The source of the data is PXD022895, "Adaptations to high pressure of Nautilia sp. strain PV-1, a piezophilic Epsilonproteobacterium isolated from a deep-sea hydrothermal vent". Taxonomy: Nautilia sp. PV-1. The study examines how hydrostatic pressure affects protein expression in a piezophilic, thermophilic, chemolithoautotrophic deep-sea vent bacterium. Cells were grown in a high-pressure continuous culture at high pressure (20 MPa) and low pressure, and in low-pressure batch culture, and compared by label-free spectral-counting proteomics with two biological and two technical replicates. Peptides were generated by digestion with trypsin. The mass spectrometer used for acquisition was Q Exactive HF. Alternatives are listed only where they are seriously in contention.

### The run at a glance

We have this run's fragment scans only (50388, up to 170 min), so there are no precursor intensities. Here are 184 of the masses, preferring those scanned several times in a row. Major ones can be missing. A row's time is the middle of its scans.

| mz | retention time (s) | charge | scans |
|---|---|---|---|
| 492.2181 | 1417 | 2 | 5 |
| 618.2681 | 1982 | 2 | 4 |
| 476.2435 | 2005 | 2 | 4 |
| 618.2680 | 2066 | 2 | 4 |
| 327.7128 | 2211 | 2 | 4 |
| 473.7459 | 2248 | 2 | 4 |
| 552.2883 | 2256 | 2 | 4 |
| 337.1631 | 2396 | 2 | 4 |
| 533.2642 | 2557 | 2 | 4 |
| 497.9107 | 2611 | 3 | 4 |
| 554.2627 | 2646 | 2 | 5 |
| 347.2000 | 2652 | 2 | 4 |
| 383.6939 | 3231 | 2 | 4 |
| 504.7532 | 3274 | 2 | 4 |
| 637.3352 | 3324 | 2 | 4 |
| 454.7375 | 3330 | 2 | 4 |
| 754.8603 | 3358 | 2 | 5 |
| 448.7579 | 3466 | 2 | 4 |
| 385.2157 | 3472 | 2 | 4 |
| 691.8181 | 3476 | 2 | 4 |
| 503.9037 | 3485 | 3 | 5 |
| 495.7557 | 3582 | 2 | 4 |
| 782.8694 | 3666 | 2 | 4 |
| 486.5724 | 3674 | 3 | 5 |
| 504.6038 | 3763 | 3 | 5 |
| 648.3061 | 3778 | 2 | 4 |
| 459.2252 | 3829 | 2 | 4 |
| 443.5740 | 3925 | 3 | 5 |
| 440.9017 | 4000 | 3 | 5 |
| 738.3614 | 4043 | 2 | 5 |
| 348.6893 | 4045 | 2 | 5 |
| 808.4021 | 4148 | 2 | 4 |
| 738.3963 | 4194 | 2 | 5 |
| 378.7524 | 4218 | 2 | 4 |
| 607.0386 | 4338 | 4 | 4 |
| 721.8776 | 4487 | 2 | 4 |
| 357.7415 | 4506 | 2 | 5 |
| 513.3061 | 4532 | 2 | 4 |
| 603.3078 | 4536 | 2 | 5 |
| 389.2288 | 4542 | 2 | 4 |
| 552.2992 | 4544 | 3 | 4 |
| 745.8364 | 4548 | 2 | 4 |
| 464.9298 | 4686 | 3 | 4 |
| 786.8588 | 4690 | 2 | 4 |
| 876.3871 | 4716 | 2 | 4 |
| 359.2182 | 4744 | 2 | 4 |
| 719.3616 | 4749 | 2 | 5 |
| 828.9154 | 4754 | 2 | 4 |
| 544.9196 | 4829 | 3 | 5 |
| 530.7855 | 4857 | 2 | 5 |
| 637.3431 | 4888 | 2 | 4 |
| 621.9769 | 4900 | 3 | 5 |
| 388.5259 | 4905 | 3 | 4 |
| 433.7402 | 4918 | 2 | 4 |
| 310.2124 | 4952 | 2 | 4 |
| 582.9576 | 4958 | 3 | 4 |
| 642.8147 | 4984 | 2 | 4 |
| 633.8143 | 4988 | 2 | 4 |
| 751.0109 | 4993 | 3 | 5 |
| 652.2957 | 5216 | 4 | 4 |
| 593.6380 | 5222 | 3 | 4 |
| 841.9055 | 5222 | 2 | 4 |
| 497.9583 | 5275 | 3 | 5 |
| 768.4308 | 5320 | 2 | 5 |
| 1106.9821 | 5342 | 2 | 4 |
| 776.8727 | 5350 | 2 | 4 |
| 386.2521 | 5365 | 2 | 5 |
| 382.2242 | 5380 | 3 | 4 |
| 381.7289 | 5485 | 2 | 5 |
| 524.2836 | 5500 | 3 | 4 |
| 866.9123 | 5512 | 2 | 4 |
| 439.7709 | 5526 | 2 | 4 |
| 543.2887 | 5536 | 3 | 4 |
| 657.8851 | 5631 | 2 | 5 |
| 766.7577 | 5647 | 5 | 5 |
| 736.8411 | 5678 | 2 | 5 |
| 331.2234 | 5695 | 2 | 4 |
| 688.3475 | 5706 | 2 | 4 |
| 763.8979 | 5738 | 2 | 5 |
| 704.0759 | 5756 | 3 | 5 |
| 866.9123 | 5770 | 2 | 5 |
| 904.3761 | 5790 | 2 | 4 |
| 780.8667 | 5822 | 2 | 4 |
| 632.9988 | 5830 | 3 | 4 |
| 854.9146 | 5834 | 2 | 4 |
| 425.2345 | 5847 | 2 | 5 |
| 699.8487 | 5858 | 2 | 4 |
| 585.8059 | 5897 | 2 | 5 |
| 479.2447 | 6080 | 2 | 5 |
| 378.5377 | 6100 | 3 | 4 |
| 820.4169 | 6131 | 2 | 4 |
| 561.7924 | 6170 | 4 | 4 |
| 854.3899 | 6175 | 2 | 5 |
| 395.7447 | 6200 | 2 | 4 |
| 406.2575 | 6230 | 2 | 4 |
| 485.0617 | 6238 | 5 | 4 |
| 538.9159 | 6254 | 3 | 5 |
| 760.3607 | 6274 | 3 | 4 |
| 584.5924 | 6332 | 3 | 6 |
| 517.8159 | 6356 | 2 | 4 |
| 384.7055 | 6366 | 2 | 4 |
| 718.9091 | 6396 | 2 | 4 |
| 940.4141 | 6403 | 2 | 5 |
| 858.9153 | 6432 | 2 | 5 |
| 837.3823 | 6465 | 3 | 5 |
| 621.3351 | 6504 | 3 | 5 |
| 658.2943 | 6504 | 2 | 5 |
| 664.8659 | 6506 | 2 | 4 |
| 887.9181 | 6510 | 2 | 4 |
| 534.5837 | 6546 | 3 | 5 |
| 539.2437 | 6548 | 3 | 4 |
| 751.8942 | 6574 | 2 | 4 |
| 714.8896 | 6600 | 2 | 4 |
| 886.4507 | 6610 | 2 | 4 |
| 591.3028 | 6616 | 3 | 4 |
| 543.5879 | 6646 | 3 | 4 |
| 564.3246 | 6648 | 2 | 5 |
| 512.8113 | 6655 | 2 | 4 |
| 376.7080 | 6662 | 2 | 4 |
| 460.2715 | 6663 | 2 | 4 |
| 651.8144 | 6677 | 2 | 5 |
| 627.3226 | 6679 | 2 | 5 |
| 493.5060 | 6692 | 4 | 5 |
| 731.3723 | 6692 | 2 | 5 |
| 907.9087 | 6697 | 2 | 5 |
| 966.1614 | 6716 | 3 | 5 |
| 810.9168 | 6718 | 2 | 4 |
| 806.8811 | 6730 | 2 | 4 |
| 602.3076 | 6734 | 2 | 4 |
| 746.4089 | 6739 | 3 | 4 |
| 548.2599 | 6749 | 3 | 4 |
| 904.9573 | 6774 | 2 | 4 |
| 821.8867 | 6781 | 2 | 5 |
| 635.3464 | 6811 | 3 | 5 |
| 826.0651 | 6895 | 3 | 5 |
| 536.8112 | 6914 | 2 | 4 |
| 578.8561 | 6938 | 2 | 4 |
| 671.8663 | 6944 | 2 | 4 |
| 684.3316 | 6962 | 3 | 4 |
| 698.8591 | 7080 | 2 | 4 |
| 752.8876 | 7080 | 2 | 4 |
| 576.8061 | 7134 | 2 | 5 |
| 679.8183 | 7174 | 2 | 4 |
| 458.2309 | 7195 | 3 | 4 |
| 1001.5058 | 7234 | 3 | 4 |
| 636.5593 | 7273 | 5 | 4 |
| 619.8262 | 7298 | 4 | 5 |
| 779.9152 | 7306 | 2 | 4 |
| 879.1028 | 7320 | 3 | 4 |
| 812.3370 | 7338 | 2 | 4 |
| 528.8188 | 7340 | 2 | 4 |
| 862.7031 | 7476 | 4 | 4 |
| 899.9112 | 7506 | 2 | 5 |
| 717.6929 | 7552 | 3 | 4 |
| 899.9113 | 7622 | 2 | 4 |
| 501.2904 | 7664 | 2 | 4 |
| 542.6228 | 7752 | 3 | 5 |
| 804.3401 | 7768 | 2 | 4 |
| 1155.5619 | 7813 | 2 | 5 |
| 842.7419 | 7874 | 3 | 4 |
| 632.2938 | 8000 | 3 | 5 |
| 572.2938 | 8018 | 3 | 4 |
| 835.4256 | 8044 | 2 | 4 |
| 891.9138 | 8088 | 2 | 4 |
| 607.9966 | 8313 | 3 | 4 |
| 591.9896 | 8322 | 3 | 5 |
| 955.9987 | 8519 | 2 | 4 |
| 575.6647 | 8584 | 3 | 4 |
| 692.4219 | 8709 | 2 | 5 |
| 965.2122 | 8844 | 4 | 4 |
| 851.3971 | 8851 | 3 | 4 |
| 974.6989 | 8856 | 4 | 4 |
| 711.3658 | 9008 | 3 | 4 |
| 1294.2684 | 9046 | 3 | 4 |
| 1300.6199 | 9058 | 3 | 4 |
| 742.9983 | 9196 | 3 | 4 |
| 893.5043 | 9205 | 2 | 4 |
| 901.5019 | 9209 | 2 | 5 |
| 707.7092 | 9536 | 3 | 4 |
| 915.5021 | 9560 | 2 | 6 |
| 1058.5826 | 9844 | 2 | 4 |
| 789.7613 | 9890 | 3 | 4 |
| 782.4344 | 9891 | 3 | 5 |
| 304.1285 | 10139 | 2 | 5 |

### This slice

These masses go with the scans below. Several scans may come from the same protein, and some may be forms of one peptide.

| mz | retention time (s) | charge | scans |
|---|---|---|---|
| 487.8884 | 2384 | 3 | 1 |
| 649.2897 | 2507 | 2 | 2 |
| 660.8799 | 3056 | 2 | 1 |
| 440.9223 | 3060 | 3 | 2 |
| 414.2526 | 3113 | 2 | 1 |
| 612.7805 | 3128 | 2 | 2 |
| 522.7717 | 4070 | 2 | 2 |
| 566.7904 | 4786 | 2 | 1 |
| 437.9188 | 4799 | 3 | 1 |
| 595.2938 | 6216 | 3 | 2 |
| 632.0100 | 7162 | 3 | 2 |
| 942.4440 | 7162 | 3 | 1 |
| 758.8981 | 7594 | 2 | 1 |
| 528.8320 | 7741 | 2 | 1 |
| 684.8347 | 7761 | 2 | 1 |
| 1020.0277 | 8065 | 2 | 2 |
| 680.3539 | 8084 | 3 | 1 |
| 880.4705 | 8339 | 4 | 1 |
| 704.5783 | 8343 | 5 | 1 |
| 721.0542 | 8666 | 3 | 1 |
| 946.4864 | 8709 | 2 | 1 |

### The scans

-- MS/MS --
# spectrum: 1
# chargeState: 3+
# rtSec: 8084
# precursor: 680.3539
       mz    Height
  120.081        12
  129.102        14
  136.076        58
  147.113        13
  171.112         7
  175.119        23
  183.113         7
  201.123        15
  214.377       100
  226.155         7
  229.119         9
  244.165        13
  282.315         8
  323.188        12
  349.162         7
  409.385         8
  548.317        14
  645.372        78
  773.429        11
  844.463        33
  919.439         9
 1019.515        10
Peak assignments:
- 175.119: y1
- 548.317: y4
- 645.372: y5
- 323.188: y5 2+
- 773.429: y6
- 844.463: y7
- 229.119: b2
- 919.439: b8
- 201.123: a2
- 136.076: immonium Y
Call: EVIEN[Deamidated]GYLYIAQPPLYR
Match probability: 90%

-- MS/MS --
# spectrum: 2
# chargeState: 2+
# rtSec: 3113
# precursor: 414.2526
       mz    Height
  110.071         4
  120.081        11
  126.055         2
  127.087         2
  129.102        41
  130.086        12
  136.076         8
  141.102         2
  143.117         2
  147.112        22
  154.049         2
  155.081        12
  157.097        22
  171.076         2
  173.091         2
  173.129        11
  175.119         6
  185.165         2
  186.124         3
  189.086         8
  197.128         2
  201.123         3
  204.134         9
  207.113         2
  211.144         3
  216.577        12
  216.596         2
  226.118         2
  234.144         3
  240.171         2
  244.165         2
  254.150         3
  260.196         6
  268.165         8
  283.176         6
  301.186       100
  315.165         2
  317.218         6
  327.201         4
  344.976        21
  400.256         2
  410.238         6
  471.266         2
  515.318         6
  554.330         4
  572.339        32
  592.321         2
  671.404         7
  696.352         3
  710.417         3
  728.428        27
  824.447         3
Peak assignments:
- 147.112: y1
- 204.134: y2
- 301.186: y3
- 515.318: y5
- 572.339: y6
- 671.404: y7
- 728.428: y8
- 157.097: b2
- 130.086: y1-NH3
- 186.124: y2-H2O
- 283.176: y3-H2O
- 554.330: y6-H2O
- 327.201: y7-H2O 2+
- 710.417: y8-H2O
- 129.102: a2
- 127.087: internal PG-CO
- 155.081: internal PG
- 211.144: internal LP
- 268.165: internal LPG
- 315.165: internal GVGT
Call: VGVGTLPGK
Match probability: 99%

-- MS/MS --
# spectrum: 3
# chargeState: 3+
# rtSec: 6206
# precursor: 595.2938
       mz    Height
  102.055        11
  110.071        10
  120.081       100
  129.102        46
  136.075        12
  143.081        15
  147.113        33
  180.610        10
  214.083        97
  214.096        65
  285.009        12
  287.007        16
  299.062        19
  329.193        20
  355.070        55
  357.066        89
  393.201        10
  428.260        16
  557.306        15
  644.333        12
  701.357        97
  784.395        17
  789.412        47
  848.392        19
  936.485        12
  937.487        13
Peak assignments:
- 329.193: y3
- 428.260: y4
- 557.306: y5
- 644.333: y6
- 701.357: y7
- 848.392: y8
- 143.081: b2
- 789.412: b7
- 936.485: b8
- 784.395: y8-CH4SO
- 102.055: immonium E
- 120.081: immonium F
- 937.487: b8 isotope
Call: AAEKFELFM[Oxidation]GSEVGPR
Match probability: 99%

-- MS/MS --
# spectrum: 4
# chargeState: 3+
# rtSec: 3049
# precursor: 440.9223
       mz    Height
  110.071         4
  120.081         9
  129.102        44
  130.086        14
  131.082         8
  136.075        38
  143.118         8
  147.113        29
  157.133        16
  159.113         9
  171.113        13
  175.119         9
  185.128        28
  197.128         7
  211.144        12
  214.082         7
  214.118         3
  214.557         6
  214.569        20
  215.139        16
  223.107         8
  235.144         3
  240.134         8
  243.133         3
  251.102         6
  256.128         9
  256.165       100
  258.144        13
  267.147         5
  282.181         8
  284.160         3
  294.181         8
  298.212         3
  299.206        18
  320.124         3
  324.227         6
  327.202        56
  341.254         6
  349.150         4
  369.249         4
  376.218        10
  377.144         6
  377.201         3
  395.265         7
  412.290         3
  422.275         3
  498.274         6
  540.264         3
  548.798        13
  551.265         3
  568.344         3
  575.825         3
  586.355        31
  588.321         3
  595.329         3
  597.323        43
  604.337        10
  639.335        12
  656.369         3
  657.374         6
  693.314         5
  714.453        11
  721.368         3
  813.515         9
Peak assignments:
- 147.113: y1
- 376.218: y3
- 586.355: y5
- 714.453: y6
- 813.515: y7
- 575.825: y10 2+
- 604.337: y11 2+
- 171.113: b2
- 258.144: b3
- 129.102: y1-H2O
- 130.086: y1-NH3
- 568.344: y5-H2O
- 595.329: y11-H2O 2+
- 240.134: b3-H2O
- 143.118: a2
- 136.075: immonium Y
Call: LGSSYVKPITQK
Match probability: 99%

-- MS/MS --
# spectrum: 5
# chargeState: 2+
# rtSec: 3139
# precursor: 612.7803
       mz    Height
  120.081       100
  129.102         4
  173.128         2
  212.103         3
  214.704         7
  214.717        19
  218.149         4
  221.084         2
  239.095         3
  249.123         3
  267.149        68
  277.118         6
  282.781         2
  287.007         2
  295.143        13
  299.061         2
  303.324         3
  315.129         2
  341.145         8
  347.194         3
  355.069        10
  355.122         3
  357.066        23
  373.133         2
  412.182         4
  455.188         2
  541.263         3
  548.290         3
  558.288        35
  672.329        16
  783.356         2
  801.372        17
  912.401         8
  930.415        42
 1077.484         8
Peak assignments:
- 218.149: y2
- 347.194: y3
- 558.288: y5
- 672.329: y6
- 801.372: y7
- 930.415: y8
- 1077.484: y9
- 295.143: b2
- 129.102: y1-H2O
- 541.263: y5-NH3
- 783.356: y7-H2O
- 912.401: y8-H2O
- 267.149: a2
- 212.103: internal NP
- 249.123: internal FE-CO
- 277.118: internal FE
- 315.129: internal NEA
- 341.145: internal ENP
- 355.122: internal EEN-H2O
- 373.133: internal EEN
- 412.182: internal PNEA
- 455.188: internal ENPN
- 120.081: immonium F
Call: FFEENPNEAK
Match probability: 99%

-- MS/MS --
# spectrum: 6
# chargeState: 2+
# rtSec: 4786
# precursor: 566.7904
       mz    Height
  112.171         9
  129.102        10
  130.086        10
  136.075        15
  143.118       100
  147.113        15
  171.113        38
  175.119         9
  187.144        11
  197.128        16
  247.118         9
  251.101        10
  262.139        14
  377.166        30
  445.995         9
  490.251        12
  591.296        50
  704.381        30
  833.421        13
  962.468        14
Peak assignments:
- 147.113: y1
- 262.139: y2
- 377.166: y3
- 490.251: y4
- 591.296: y5
- 704.381: y6
- 833.421: y7
- 962.468: y8
- 171.113: b2
- 129.102: y1-H2O
- 130.086: y1-NH3
- 143.118: a2
Call: GLEEITIDDK
Match probability: 99%

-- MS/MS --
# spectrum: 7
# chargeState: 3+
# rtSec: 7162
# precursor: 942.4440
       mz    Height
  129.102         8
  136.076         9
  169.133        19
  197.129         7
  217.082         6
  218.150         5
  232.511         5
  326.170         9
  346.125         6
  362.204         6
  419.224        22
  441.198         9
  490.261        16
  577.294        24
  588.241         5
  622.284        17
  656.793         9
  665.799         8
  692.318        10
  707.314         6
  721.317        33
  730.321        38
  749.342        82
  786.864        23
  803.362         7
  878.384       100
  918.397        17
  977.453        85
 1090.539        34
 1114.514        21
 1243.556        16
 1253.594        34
Peak assignments:
- 218.150: y2
- 362.204: y4
- 419.224: y5
- 490.261: y6
- 577.294: y7
- 692.318: y8
- 749.342: y9
- 878.384: y10
- 977.453: y11
- 1090.539: y12
- 1253.594: y13
- 588.241: b5
- 918.397: b8
- 1114.514: b10
- 1243.556: b11
- 622.284: b11 2+
- 665.799: b12 2+
- 730.321: b13 2+
- 786.864: b14 2+
- 129.102: y1-H2O
- 656.793: b12-H2O 2+
- 721.317: b13-H2O 2+
- 169.133: internal PV-CO
- 197.129: internal PV
- 217.082: internal ES
- 326.170: internal PVE
- 346.125: internal ESE
- 441.198: internal DPVE
- 136.076: immonium Y
Call: LADC[Carbamidomethyl]QSKDPVESELYLVEGDSAGGSAK
Match probability: 99%

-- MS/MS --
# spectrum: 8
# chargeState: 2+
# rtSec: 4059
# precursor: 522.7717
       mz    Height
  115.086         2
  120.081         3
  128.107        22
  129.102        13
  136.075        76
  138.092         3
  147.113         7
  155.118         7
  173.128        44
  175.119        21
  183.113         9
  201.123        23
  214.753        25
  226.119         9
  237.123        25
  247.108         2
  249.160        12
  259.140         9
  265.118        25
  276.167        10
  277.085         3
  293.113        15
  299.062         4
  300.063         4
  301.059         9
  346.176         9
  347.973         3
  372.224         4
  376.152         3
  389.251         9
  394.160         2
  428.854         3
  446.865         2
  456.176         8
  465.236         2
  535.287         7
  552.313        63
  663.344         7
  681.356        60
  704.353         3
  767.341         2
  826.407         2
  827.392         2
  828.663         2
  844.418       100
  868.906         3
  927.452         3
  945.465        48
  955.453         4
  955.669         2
Peak assignments:
- 175.119: y1
- 276.167: y2
- 389.251: y3
- 552.313: y4
- 681.356: y5
- 844.418: y6
- 945.465: y7
- 201.123: b2
- 259.140: y2-NH3
- 372.224: y3-NH3
- 535.287: y4-NH3
- 663.344: y5-H2O
- 826.407: y6-H2O
- 827.392: y6-NH3
- 927.452: y7-H2O
- 183.113: b2-H2O
- 346.176: b3-H2O
- 173.128: a2
- 237.123: internal TY-CO
- 247.108: internal TY-H2O
- 265.118: internal TY
- 293.113: internal YE
- 376.152: internal TYE-H2O
- 394.160: internal TYE
- 456.176: internal YEY
- 136.075: immonium Y
Call: VTYEYLTR
Match probability: 99%

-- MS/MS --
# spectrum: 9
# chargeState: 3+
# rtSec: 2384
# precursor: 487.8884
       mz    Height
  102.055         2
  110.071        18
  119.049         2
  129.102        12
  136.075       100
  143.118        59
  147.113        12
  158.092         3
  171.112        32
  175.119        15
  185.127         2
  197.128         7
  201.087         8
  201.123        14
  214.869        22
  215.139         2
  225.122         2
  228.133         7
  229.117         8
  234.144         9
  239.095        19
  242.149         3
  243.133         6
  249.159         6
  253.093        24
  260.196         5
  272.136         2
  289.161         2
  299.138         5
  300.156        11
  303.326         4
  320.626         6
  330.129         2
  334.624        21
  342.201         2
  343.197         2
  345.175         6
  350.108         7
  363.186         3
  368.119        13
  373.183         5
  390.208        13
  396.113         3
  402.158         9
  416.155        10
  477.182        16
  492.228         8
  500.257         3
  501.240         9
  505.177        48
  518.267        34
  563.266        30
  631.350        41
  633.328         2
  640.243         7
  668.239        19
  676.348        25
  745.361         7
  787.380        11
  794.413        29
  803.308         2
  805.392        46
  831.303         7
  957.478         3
Peak assignments:
- 175.119: y1
- 289.161: y2
- 390.208: y3
- 518.267: y4
- 631.350: y5
- 794.413: y6
- 957.478: y7
- 253.093: b2
- 368.119: b3
- 505.177: b4
- 668.239: b5
- 334.624: b5 2+
- 831.303: b6
- 416.155: b6 2+
- 158.092: y1-NH3
- 272.136: y2-NH3
- 373.183: y3-NH3
- 500.257: y4-H2O
- 501.240: y4-NH3
- 350.108: b3-H2O
- 477.182: a4
- 640.243: a5
- 803.308: a6
- 242.149: internal IQ
- 343.197: internal IQT
- 110.071: immonium H
- 136.075: immonium Y
Call: HDDHYYIQTNR
Match probability: 99%

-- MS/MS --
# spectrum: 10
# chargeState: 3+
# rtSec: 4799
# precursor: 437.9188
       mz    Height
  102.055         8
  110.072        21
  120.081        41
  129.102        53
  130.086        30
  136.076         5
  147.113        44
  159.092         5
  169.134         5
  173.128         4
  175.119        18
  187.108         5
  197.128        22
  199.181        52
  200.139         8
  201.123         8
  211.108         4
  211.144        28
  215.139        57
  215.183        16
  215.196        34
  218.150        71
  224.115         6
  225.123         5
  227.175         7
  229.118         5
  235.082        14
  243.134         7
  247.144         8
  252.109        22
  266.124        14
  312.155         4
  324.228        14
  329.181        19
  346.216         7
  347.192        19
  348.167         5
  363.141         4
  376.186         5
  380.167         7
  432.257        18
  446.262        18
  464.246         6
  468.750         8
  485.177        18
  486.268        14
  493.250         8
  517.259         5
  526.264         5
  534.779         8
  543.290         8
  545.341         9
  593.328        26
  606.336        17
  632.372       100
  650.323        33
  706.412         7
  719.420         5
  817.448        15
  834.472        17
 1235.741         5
Peak assignments:
- 147.113: y1
- 218.150: y2
- 347.192: y3
- 446.262: y4
- 593.328: y5
- 706.412: y6
- 834.472: y7
- 486.268: y8 2+
- 543.290: y9 2+
- 227.175: b2
- 606.336: b5
- 719.420: b6
- 129.102: y1-H2O
- 130.086: y1-NH3
- 200.139: y2-H2O
- 201.123: y2-NH3
- 329.181: y3-H2O
- 817.448: y7-NH3
- 534.779: y9-NH3 2+
- 199.181: a2
- 211.108: internal VE-H2O
- 224.115: internal NH-CO
- 229.118: internal VE
- 247.144: internal FV
- 252.109: internal NH
- 266.124: internal HQ
- 376.186: internal FVE
- 380.167: internal NHQ
- 493.250: internal LNHQ
- 102.055: immonium E
- 110.072: immonium H
- 120.081: immonium F
Call: LLNHQLFVEAK
Match probability: 99%

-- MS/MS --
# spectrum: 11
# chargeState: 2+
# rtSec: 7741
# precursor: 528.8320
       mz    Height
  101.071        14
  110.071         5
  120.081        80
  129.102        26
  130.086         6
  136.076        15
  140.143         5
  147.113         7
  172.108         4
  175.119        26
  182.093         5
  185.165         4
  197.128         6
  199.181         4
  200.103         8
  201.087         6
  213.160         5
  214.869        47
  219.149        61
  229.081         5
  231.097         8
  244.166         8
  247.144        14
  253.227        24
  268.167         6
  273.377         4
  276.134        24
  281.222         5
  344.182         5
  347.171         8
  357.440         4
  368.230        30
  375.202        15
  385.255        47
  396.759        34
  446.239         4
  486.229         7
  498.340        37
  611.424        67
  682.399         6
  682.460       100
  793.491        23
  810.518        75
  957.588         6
Peak assignments:
- 175.119: y1
- 385.255: y3
- 498.340: y4
- 611.424: y5
- 682.460: y6
- 810.518: y7
- 957.588: y8
- 247.144: b2
- 375.202: b3
- 446.239: b4
- 368.230: y3-NH3
- 793.491: y7-NH3
- 219.149: a2
- 172.108: internal QA-CO
- 200.103: internal QA
- 276.134: internal FQ
- 347.171: internal FQA
- 101.071: immonium Q
- 120.081: immonium F
Call: VFQAILPLR
Match probability: 99%

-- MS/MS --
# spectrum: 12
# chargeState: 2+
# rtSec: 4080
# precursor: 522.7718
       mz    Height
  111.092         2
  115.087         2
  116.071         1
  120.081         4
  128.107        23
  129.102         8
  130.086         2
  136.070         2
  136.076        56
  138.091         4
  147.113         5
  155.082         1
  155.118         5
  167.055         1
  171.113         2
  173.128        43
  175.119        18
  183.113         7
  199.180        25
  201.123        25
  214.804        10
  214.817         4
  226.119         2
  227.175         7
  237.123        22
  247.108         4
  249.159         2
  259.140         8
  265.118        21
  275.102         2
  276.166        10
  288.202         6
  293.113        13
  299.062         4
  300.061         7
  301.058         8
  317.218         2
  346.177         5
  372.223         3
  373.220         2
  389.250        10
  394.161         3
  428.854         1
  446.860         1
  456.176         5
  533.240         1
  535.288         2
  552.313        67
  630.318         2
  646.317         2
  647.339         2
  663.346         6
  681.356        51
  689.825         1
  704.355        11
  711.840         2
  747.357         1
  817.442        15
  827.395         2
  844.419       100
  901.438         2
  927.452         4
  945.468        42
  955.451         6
Same precursor as scan 8 and at about the same time. The peaks in common include that scan's b2, y1, y2, y3, y4, y5, y6 and y7.
Peak assignments:
- 175.119: y1
- 276.166: y2
- 389.250: y3
- 552.313: y4
- 681.356: y5
- 844.419: y6
- 945.468: y7
- 201.123: b2
- 259.140: y2-NH3
- 372.223: y3-NH3
- 535.288: y4-NH3
- 663.346: y5-H2O
- 827.395: y6-NH3
- 927.452: y7-H2O
- 183.113: b2-H2O
- 346.177: b3-H2O
- 173.128: a2
- 237.123: internal TY-CO
- 247.108: internal TY-H2O
- 265.118: internal TY
- 275.102: internal YE-H2O
- 293.113: internal YE
- 394.161: internal TYE
- 456.176: internal YEY
- 136.076: immonium Y
Call: VTYEYLTR
Match probability: 99%

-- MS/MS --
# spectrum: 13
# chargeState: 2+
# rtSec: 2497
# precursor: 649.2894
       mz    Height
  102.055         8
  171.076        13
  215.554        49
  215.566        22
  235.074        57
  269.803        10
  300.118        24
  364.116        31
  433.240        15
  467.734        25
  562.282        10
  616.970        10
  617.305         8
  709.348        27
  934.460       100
Peak assignments:
- 433.240: y4
- 562.282: y5
- 709.348: y6
- 934.460: y8
- 467.734: y8 2+
- 235.074: b2
- 364.116: b3
- 171.076: b2-CH4SO
- 300.118: b3-CH4SO
- 102.055: immonium E
Call: M[Oxidation]SEPQFEGQTK
Match probability: 99%

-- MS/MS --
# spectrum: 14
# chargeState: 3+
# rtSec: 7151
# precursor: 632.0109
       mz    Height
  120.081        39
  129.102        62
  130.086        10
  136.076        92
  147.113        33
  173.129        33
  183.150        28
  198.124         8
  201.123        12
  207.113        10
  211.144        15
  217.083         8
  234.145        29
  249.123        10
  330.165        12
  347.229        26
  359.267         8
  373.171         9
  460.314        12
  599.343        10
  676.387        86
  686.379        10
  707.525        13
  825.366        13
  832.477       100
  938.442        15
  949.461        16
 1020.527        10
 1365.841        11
Peak assignments: no assignments
Call: no reliable match

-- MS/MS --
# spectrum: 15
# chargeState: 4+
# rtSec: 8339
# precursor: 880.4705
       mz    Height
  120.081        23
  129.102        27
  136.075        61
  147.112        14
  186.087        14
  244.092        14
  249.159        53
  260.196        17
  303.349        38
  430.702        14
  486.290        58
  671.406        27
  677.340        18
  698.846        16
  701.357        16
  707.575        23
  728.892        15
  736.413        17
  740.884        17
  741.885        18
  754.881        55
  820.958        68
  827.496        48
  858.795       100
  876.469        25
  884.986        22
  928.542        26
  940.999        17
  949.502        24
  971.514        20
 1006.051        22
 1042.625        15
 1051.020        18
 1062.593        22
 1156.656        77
Peak assignments:
- 147.112: y1
- 260.196: y2
- 486.290: y4
- 671.406: y6
- 827.496: y8
- 928.542: y9
- 1156.656: y11
- 820.958: y16 2+
- 884.986: y17 2+
- 949.502: y18 2+
- 1006.051: y19 2+
- 1062.593: y20 2+
- 876.469: y24 3+
- 754.881: b12 2+
- 129.102: y1-H2O
- 940.999: y18-NH3 2+
- 249.159: a2
- 186.087: internal QG
- 244.092: internal NE
- 120.081: immonium F
- 136.075: immonium Y
Call: YLKDDKELNEFLIEQGINSIDITGVGKPELK
Match probability: 90%

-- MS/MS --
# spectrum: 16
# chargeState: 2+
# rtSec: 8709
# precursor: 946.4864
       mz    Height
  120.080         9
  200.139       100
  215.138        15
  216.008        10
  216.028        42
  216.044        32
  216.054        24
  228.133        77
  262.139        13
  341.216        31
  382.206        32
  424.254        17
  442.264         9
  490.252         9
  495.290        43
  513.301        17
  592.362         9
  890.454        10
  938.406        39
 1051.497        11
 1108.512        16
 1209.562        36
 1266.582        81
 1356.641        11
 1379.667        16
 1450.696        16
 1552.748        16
Peak assignments:
- 262.139: y2
- 490.252: y4
- 938.406: y8
- 1051.497: y9
- 1108.512: y10
- 1209.562: y11
- 1266.582: y12
- 1379.667: y13
- 1450.696: y14
- 228.133: b2
- 341.216: b3
- 442.264: b4
- 513.301: b5
- 424.254: b4-H2O
- 495.290: b5-H2O
- 200.139: a2
- 215.138: internal IT
- 120.080: immonium F
Call: NIITALGTGIGEDFDIDK
Match probability: 99%

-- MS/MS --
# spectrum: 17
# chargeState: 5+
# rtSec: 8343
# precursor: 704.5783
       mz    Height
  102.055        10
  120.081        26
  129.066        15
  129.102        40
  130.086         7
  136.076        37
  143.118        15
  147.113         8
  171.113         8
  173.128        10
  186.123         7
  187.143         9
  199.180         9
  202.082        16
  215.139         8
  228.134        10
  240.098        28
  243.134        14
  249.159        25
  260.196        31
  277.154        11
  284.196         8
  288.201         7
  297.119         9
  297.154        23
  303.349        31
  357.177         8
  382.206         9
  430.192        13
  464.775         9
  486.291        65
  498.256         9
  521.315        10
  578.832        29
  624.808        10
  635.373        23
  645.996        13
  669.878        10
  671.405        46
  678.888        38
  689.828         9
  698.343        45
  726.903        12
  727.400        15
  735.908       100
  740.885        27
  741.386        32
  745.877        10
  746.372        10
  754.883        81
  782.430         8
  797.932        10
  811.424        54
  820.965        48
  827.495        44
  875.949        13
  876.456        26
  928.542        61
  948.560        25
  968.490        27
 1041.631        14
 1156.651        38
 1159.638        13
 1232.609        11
The same neutral mass as scan 15, at another charge and at about the same time. Shared peaks include that scan's y1, y2, y4, y6, y8, y9, y11 and y16 2+.
Peak assignments:
- 147.113: y1
- 260.196: y2
- 486.291: y4
- 671.405: y6
- 827.495: y8
- 928.542: y9
- 464.775: y9 2+
- 1041.631: y10
- 521.315: y10 2+
- 1156.651: y11
- 578.832: y11 2+
- 635.373: y12 2+
- 678.888: y13 2+
- 735.908: y14 2+
- 820.965: y16 2+
- 277.154: b2
- 382.206: b6 2+
- 624.808: b10 2+
- 698.343: b11 2+
- 754.883: b12 2+
- 811.424: b13 2+
- 875.949: b14 2+
- 968.490: b16 2+
- 645.996: b16 3+
- 129.102: y1-H2O
- 130.086: y1-NH3
- 669.878: y13-H2O 2+
- 726.903: y14-H2O 2+
- 727.400: y14-NH3 2+
- 746.372: b6-NH3
- 689.828: b11-NH3 2+
- 745.877: b12-H2O 2+
- 249.159: a2
- 143.118: internal GI-CO
- 171.113: internal GI
- 186.123: internal GK
- 187.143: internal IT-CO
- 202.082: internal NS
- 215.139: internal IT
- 228.134: internal LN
- 243.134: internal EL
- 357.177: internal ELN
- 430.192: internal NSID
- 102.055: immonium E
- 120.081: immonium F
- 136.076: immonium Y
- 876.456: b14 2+ isotope
Call: YLKDDKELNEFLIEQGINSIDITGVGKPELK
Match probability: 99%

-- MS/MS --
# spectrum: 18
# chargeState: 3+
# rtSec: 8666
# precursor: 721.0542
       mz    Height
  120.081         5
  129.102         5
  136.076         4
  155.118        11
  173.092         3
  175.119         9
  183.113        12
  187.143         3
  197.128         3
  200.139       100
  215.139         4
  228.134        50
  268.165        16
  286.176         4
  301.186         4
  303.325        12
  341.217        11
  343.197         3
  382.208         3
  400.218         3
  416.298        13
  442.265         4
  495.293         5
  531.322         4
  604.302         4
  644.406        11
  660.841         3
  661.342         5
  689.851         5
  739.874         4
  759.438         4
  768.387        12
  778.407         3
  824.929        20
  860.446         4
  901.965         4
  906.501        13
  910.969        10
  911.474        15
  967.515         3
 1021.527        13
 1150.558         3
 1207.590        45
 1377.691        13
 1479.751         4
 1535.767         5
Against scan 16, the neutral mass is about 269.18 Da heavier. The peaks in common include scan 16's b2, b3 and b4. Shifted by that mass: scan 16's y2 to 531.322 (y4 here), y4 to 759.438 (y6 here), y8 to 1207.590 (y10 here), y10 to 1377.691 (y12 here), y12 to 1535.767 (y14 here).
Peak assignments:
- 175.119: y1
- 416.298: y3
- 531.322: y4
- 644.406: y5
- 759.438: y6
- 906.501: y7
- 1021.527: y8
- 1207.590: y10
- 604.302: y10 2+
- 660.841: y11 2+
- 1377.691: y12
- 739.874: y13 2+
- 1535.767: y14
- 768.387: y14 2+
- 824.929: y15 2+
- 860.446: y16 2+
- 910.969: y17 2+
- 967.515: y18 2+
- 228.134: b2
- 341.217: b3
- 442.265: b4
- 901.965: y17-H2O 2+
- 495.293: b5-H2O
- 200.139: a2
- 173.092: internal TA
- 187.143: internal IT-CO
- 197.128: internal IT-H2O
- 215.139: internal IT
- 268.165: internal ITA-H2O
- 286.176: internal ITA
- 343.197: internal TALG
- 120.081: immonium F
- 661.342: y11 2+ isotope
- 911.474: y17 2+ isotope
Call: NIITALGTGIGEDFDIDKIR
Match probability: 99%

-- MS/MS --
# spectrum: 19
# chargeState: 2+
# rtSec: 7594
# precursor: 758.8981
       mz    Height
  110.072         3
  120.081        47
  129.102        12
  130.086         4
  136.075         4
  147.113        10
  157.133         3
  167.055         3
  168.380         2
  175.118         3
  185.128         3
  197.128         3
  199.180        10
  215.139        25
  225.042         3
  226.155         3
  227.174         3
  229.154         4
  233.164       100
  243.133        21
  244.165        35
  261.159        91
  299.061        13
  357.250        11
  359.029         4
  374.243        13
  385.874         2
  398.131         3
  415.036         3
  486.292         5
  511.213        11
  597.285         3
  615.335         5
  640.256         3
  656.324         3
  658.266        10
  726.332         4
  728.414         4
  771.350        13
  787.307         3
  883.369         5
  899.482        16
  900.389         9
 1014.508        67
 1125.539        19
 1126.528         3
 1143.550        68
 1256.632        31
Peak assignments:
- 147.113: y1
- 244.165: y2
- 357.250: y3
- 486.292: y4
- 615.335: y5
- 728.414: y6
- 899.482: y8
- 1014.508: y9
- 1143.550: y10
- 1256.632: y11
- 261.159: b2
- 374.243: b3
- 129.102: y1-H2O
- 130.086: y1-NH3
- 226.155: y2-H2O
- 1125.539: y10-H2O
- 1126.528: y10-NH3
- 233.164: a2
- 199.180: internal LI-CO
- 215.139: internal IE-CO
- 227.174: internal LI
- 243.133: internal IE
- 120.081: immonium F
Call: FLIEN[Deamidated]GNLEELPK
Match probability: 99%

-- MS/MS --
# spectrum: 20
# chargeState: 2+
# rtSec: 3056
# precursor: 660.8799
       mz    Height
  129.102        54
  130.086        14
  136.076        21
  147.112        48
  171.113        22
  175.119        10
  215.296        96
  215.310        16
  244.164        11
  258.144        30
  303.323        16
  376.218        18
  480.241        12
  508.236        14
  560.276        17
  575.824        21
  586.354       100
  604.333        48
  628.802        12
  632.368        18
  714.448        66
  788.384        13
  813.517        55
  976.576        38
The same neutral mass as scan 4, in a different charge state and at about the same time. Recurring here: scan 4's b3, y1, y3, y5, y6, y7, y10 2+ and y11 2+.
Peak assignments:
- 147.112: y1
- 376.218: y3
- 586.354: y5
- 714.448: y6
- 813.517: y7
- 976.576: y8
- 575.824: y10 2+
- 604.333: y11 2+
- 171.113: b2
- 258.144: b3
- 508.236: b5
- 129.102: y1-H2O
- 130.086: y1-NH3
- 480.241: a5
- 136.076: immonium Y
Call: LGSSYVKPITQK
Match probability: 99%

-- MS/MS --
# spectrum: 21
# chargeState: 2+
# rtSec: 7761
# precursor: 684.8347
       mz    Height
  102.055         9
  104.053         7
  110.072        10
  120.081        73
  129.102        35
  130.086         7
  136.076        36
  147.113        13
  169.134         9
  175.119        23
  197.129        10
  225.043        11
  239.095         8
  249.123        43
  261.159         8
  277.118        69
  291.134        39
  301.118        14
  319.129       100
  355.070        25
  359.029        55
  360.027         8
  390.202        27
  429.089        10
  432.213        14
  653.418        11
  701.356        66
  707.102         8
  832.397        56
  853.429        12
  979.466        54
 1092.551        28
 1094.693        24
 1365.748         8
Peak assignments:
- 175.119: y1
- 701.356: y7
- 832.397: y8
- 979.466: y9
- 1092.551: y10
- 277.118: b2
- 390.202: b3
- 249.123: a2
- 261.159: internal LF
- 102.055: immonium E
- 104.053: immonium M
- 120.081: immonium F
Call: FELFMGSEVGPR
Match probability: 90%

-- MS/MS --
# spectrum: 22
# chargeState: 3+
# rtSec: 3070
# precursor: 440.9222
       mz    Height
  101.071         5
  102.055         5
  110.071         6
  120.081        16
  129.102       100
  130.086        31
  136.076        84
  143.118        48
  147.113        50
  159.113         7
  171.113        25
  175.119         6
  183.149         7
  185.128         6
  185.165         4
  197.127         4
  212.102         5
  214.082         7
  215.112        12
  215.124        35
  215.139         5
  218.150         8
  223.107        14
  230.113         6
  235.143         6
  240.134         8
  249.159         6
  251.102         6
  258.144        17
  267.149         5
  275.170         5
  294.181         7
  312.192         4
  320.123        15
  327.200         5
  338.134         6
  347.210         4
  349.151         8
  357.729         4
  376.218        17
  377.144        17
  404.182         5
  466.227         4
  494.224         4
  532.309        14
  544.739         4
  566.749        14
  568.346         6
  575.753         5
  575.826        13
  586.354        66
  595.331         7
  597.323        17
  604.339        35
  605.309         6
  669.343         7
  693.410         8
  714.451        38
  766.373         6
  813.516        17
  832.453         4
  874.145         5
The same precursor as scan 4 and at about the same time. Shared peaks include that scan's b3, y1, y3, y5, y6, y7, y10 2+ and y11 2+.
Peak assignments:
- 147.113: y1
- 275.170: y2
- 376.218: y3
- 586.354: y5
- 714.451: y6
- 357.729: y6 2+
- 813.516: y7
- 532.309: y9 2+
- 575.826: y10 2+
- 604.339: y11 2+
- 171.113: b2
- 258.144: b3
- 832.453: b8
- 129.102: y1-H2O
- 130.086: y1-NH3
- 568.346: y5-H2O
- 595.331: y11-H2O 2+
- 240.134: b3-H2O
- 143.118: a2
- 197.127: internal IT-H2O
- 212.102: internal TQ-H2O
- 215.139: internal IT
- 223.107: internal SY-CO
- 230.113: internal TQ
- 251.102: internal SY
- 294.181: internal PIT-H2O
- 312.192: internal PIT
- 320.123: internal SSY-H2O
- 338.134: internal SSY
- 101.071: immonium Q
- 136.076: immonium Y
Call: LGSSYVKPITQK
Match probability: 99%

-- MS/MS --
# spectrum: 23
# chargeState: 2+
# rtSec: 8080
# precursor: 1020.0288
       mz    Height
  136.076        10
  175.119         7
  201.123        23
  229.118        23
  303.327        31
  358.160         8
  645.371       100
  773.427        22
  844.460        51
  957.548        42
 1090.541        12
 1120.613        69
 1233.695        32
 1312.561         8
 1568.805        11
Same neutral mass as scan 1, at another charge and at about the same time. The peaks in common include scan 1's b2, y1, y5, y6 and y7.
Peak assignments:
- 175.119: y1
- 645.371: y5
- 773.427: y6
- 844.460: y7
- 957.548: y8
- 1120.613: y9
- 1233.695: y10
- 1568.805: y13
- 229.118: b2
- 201.123: a2
- 358.160: internal IEN[Deamidated]
- 136.076: immonium Y
Call: EVIEN[Deamidated]GYLYIAQPPLYR
Match probability: 90%

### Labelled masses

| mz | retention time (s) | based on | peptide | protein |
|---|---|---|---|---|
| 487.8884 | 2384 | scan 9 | HDDHYYIQTNR | gyrB |
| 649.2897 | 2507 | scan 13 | M[Oxidation]SEPQFEGQTK | gyrB |
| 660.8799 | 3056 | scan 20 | LGSSYVKPITQK | gyrB |
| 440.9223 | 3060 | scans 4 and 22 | LGSSYVKPITQK | gyrB |
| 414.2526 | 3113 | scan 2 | VGVGTLPGK | gyrB |
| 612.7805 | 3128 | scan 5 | FFEENPNEAK | gyrB |
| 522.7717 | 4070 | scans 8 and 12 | VTYEYLTR | gyrB |
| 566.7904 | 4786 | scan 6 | GLEEITIDDK | gyrB |
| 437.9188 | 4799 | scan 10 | LLNHQLFVEAK | gyrB |
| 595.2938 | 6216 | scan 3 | AAEKFELFM[Oxidation]GSEVGPR | gyrB |
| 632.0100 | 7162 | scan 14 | no label | - |
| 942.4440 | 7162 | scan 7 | LADC[Carbamidomethyl]QSKDPVESELYLVEGDSAGGSAK | gyrB |
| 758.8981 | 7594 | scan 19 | FLIEN[Deamidated]GNLEELPK | gyrB |
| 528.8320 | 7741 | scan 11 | VFQAILPLR | gyrB |
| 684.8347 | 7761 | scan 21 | FELFMGSEVGPR | gyrB |
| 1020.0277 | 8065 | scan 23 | EVIEN[Deamidated]GYLYIAQPPLYR | gyrB |
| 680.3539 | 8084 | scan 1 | EVIEN[Deamidated]GYLYIAQPPLYR | gyrB |
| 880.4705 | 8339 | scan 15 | YLKDDKELNEFLIEQGINSIDITGVGKPELK | gyrB |
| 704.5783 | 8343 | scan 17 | YLKDDKELNEFLIEQGINSIDITGVGKPELK | gyrB |
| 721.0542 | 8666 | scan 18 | NIITALGTGIGEDFDIDKIR | gyrB |
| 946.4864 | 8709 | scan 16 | NIITALGTGIGEDFDIDK | gyrB |

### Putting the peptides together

- Scans 1, 2, 3, 4, 5, 6, 7, 8, 9, 10, 11, 12, 13, 15, 16, 17, 18, 19, 20, 21, 22 and 23: 17 peptides of DNA gyrase subunit B (gyrB, B9L737, Nautilia profundicola). These scans cover residues 325-335, 338-367, 396-431, 437-445, 467-486, 517-533, 542-572, 600-612, 625-656 and 727-742 of its 758 residues.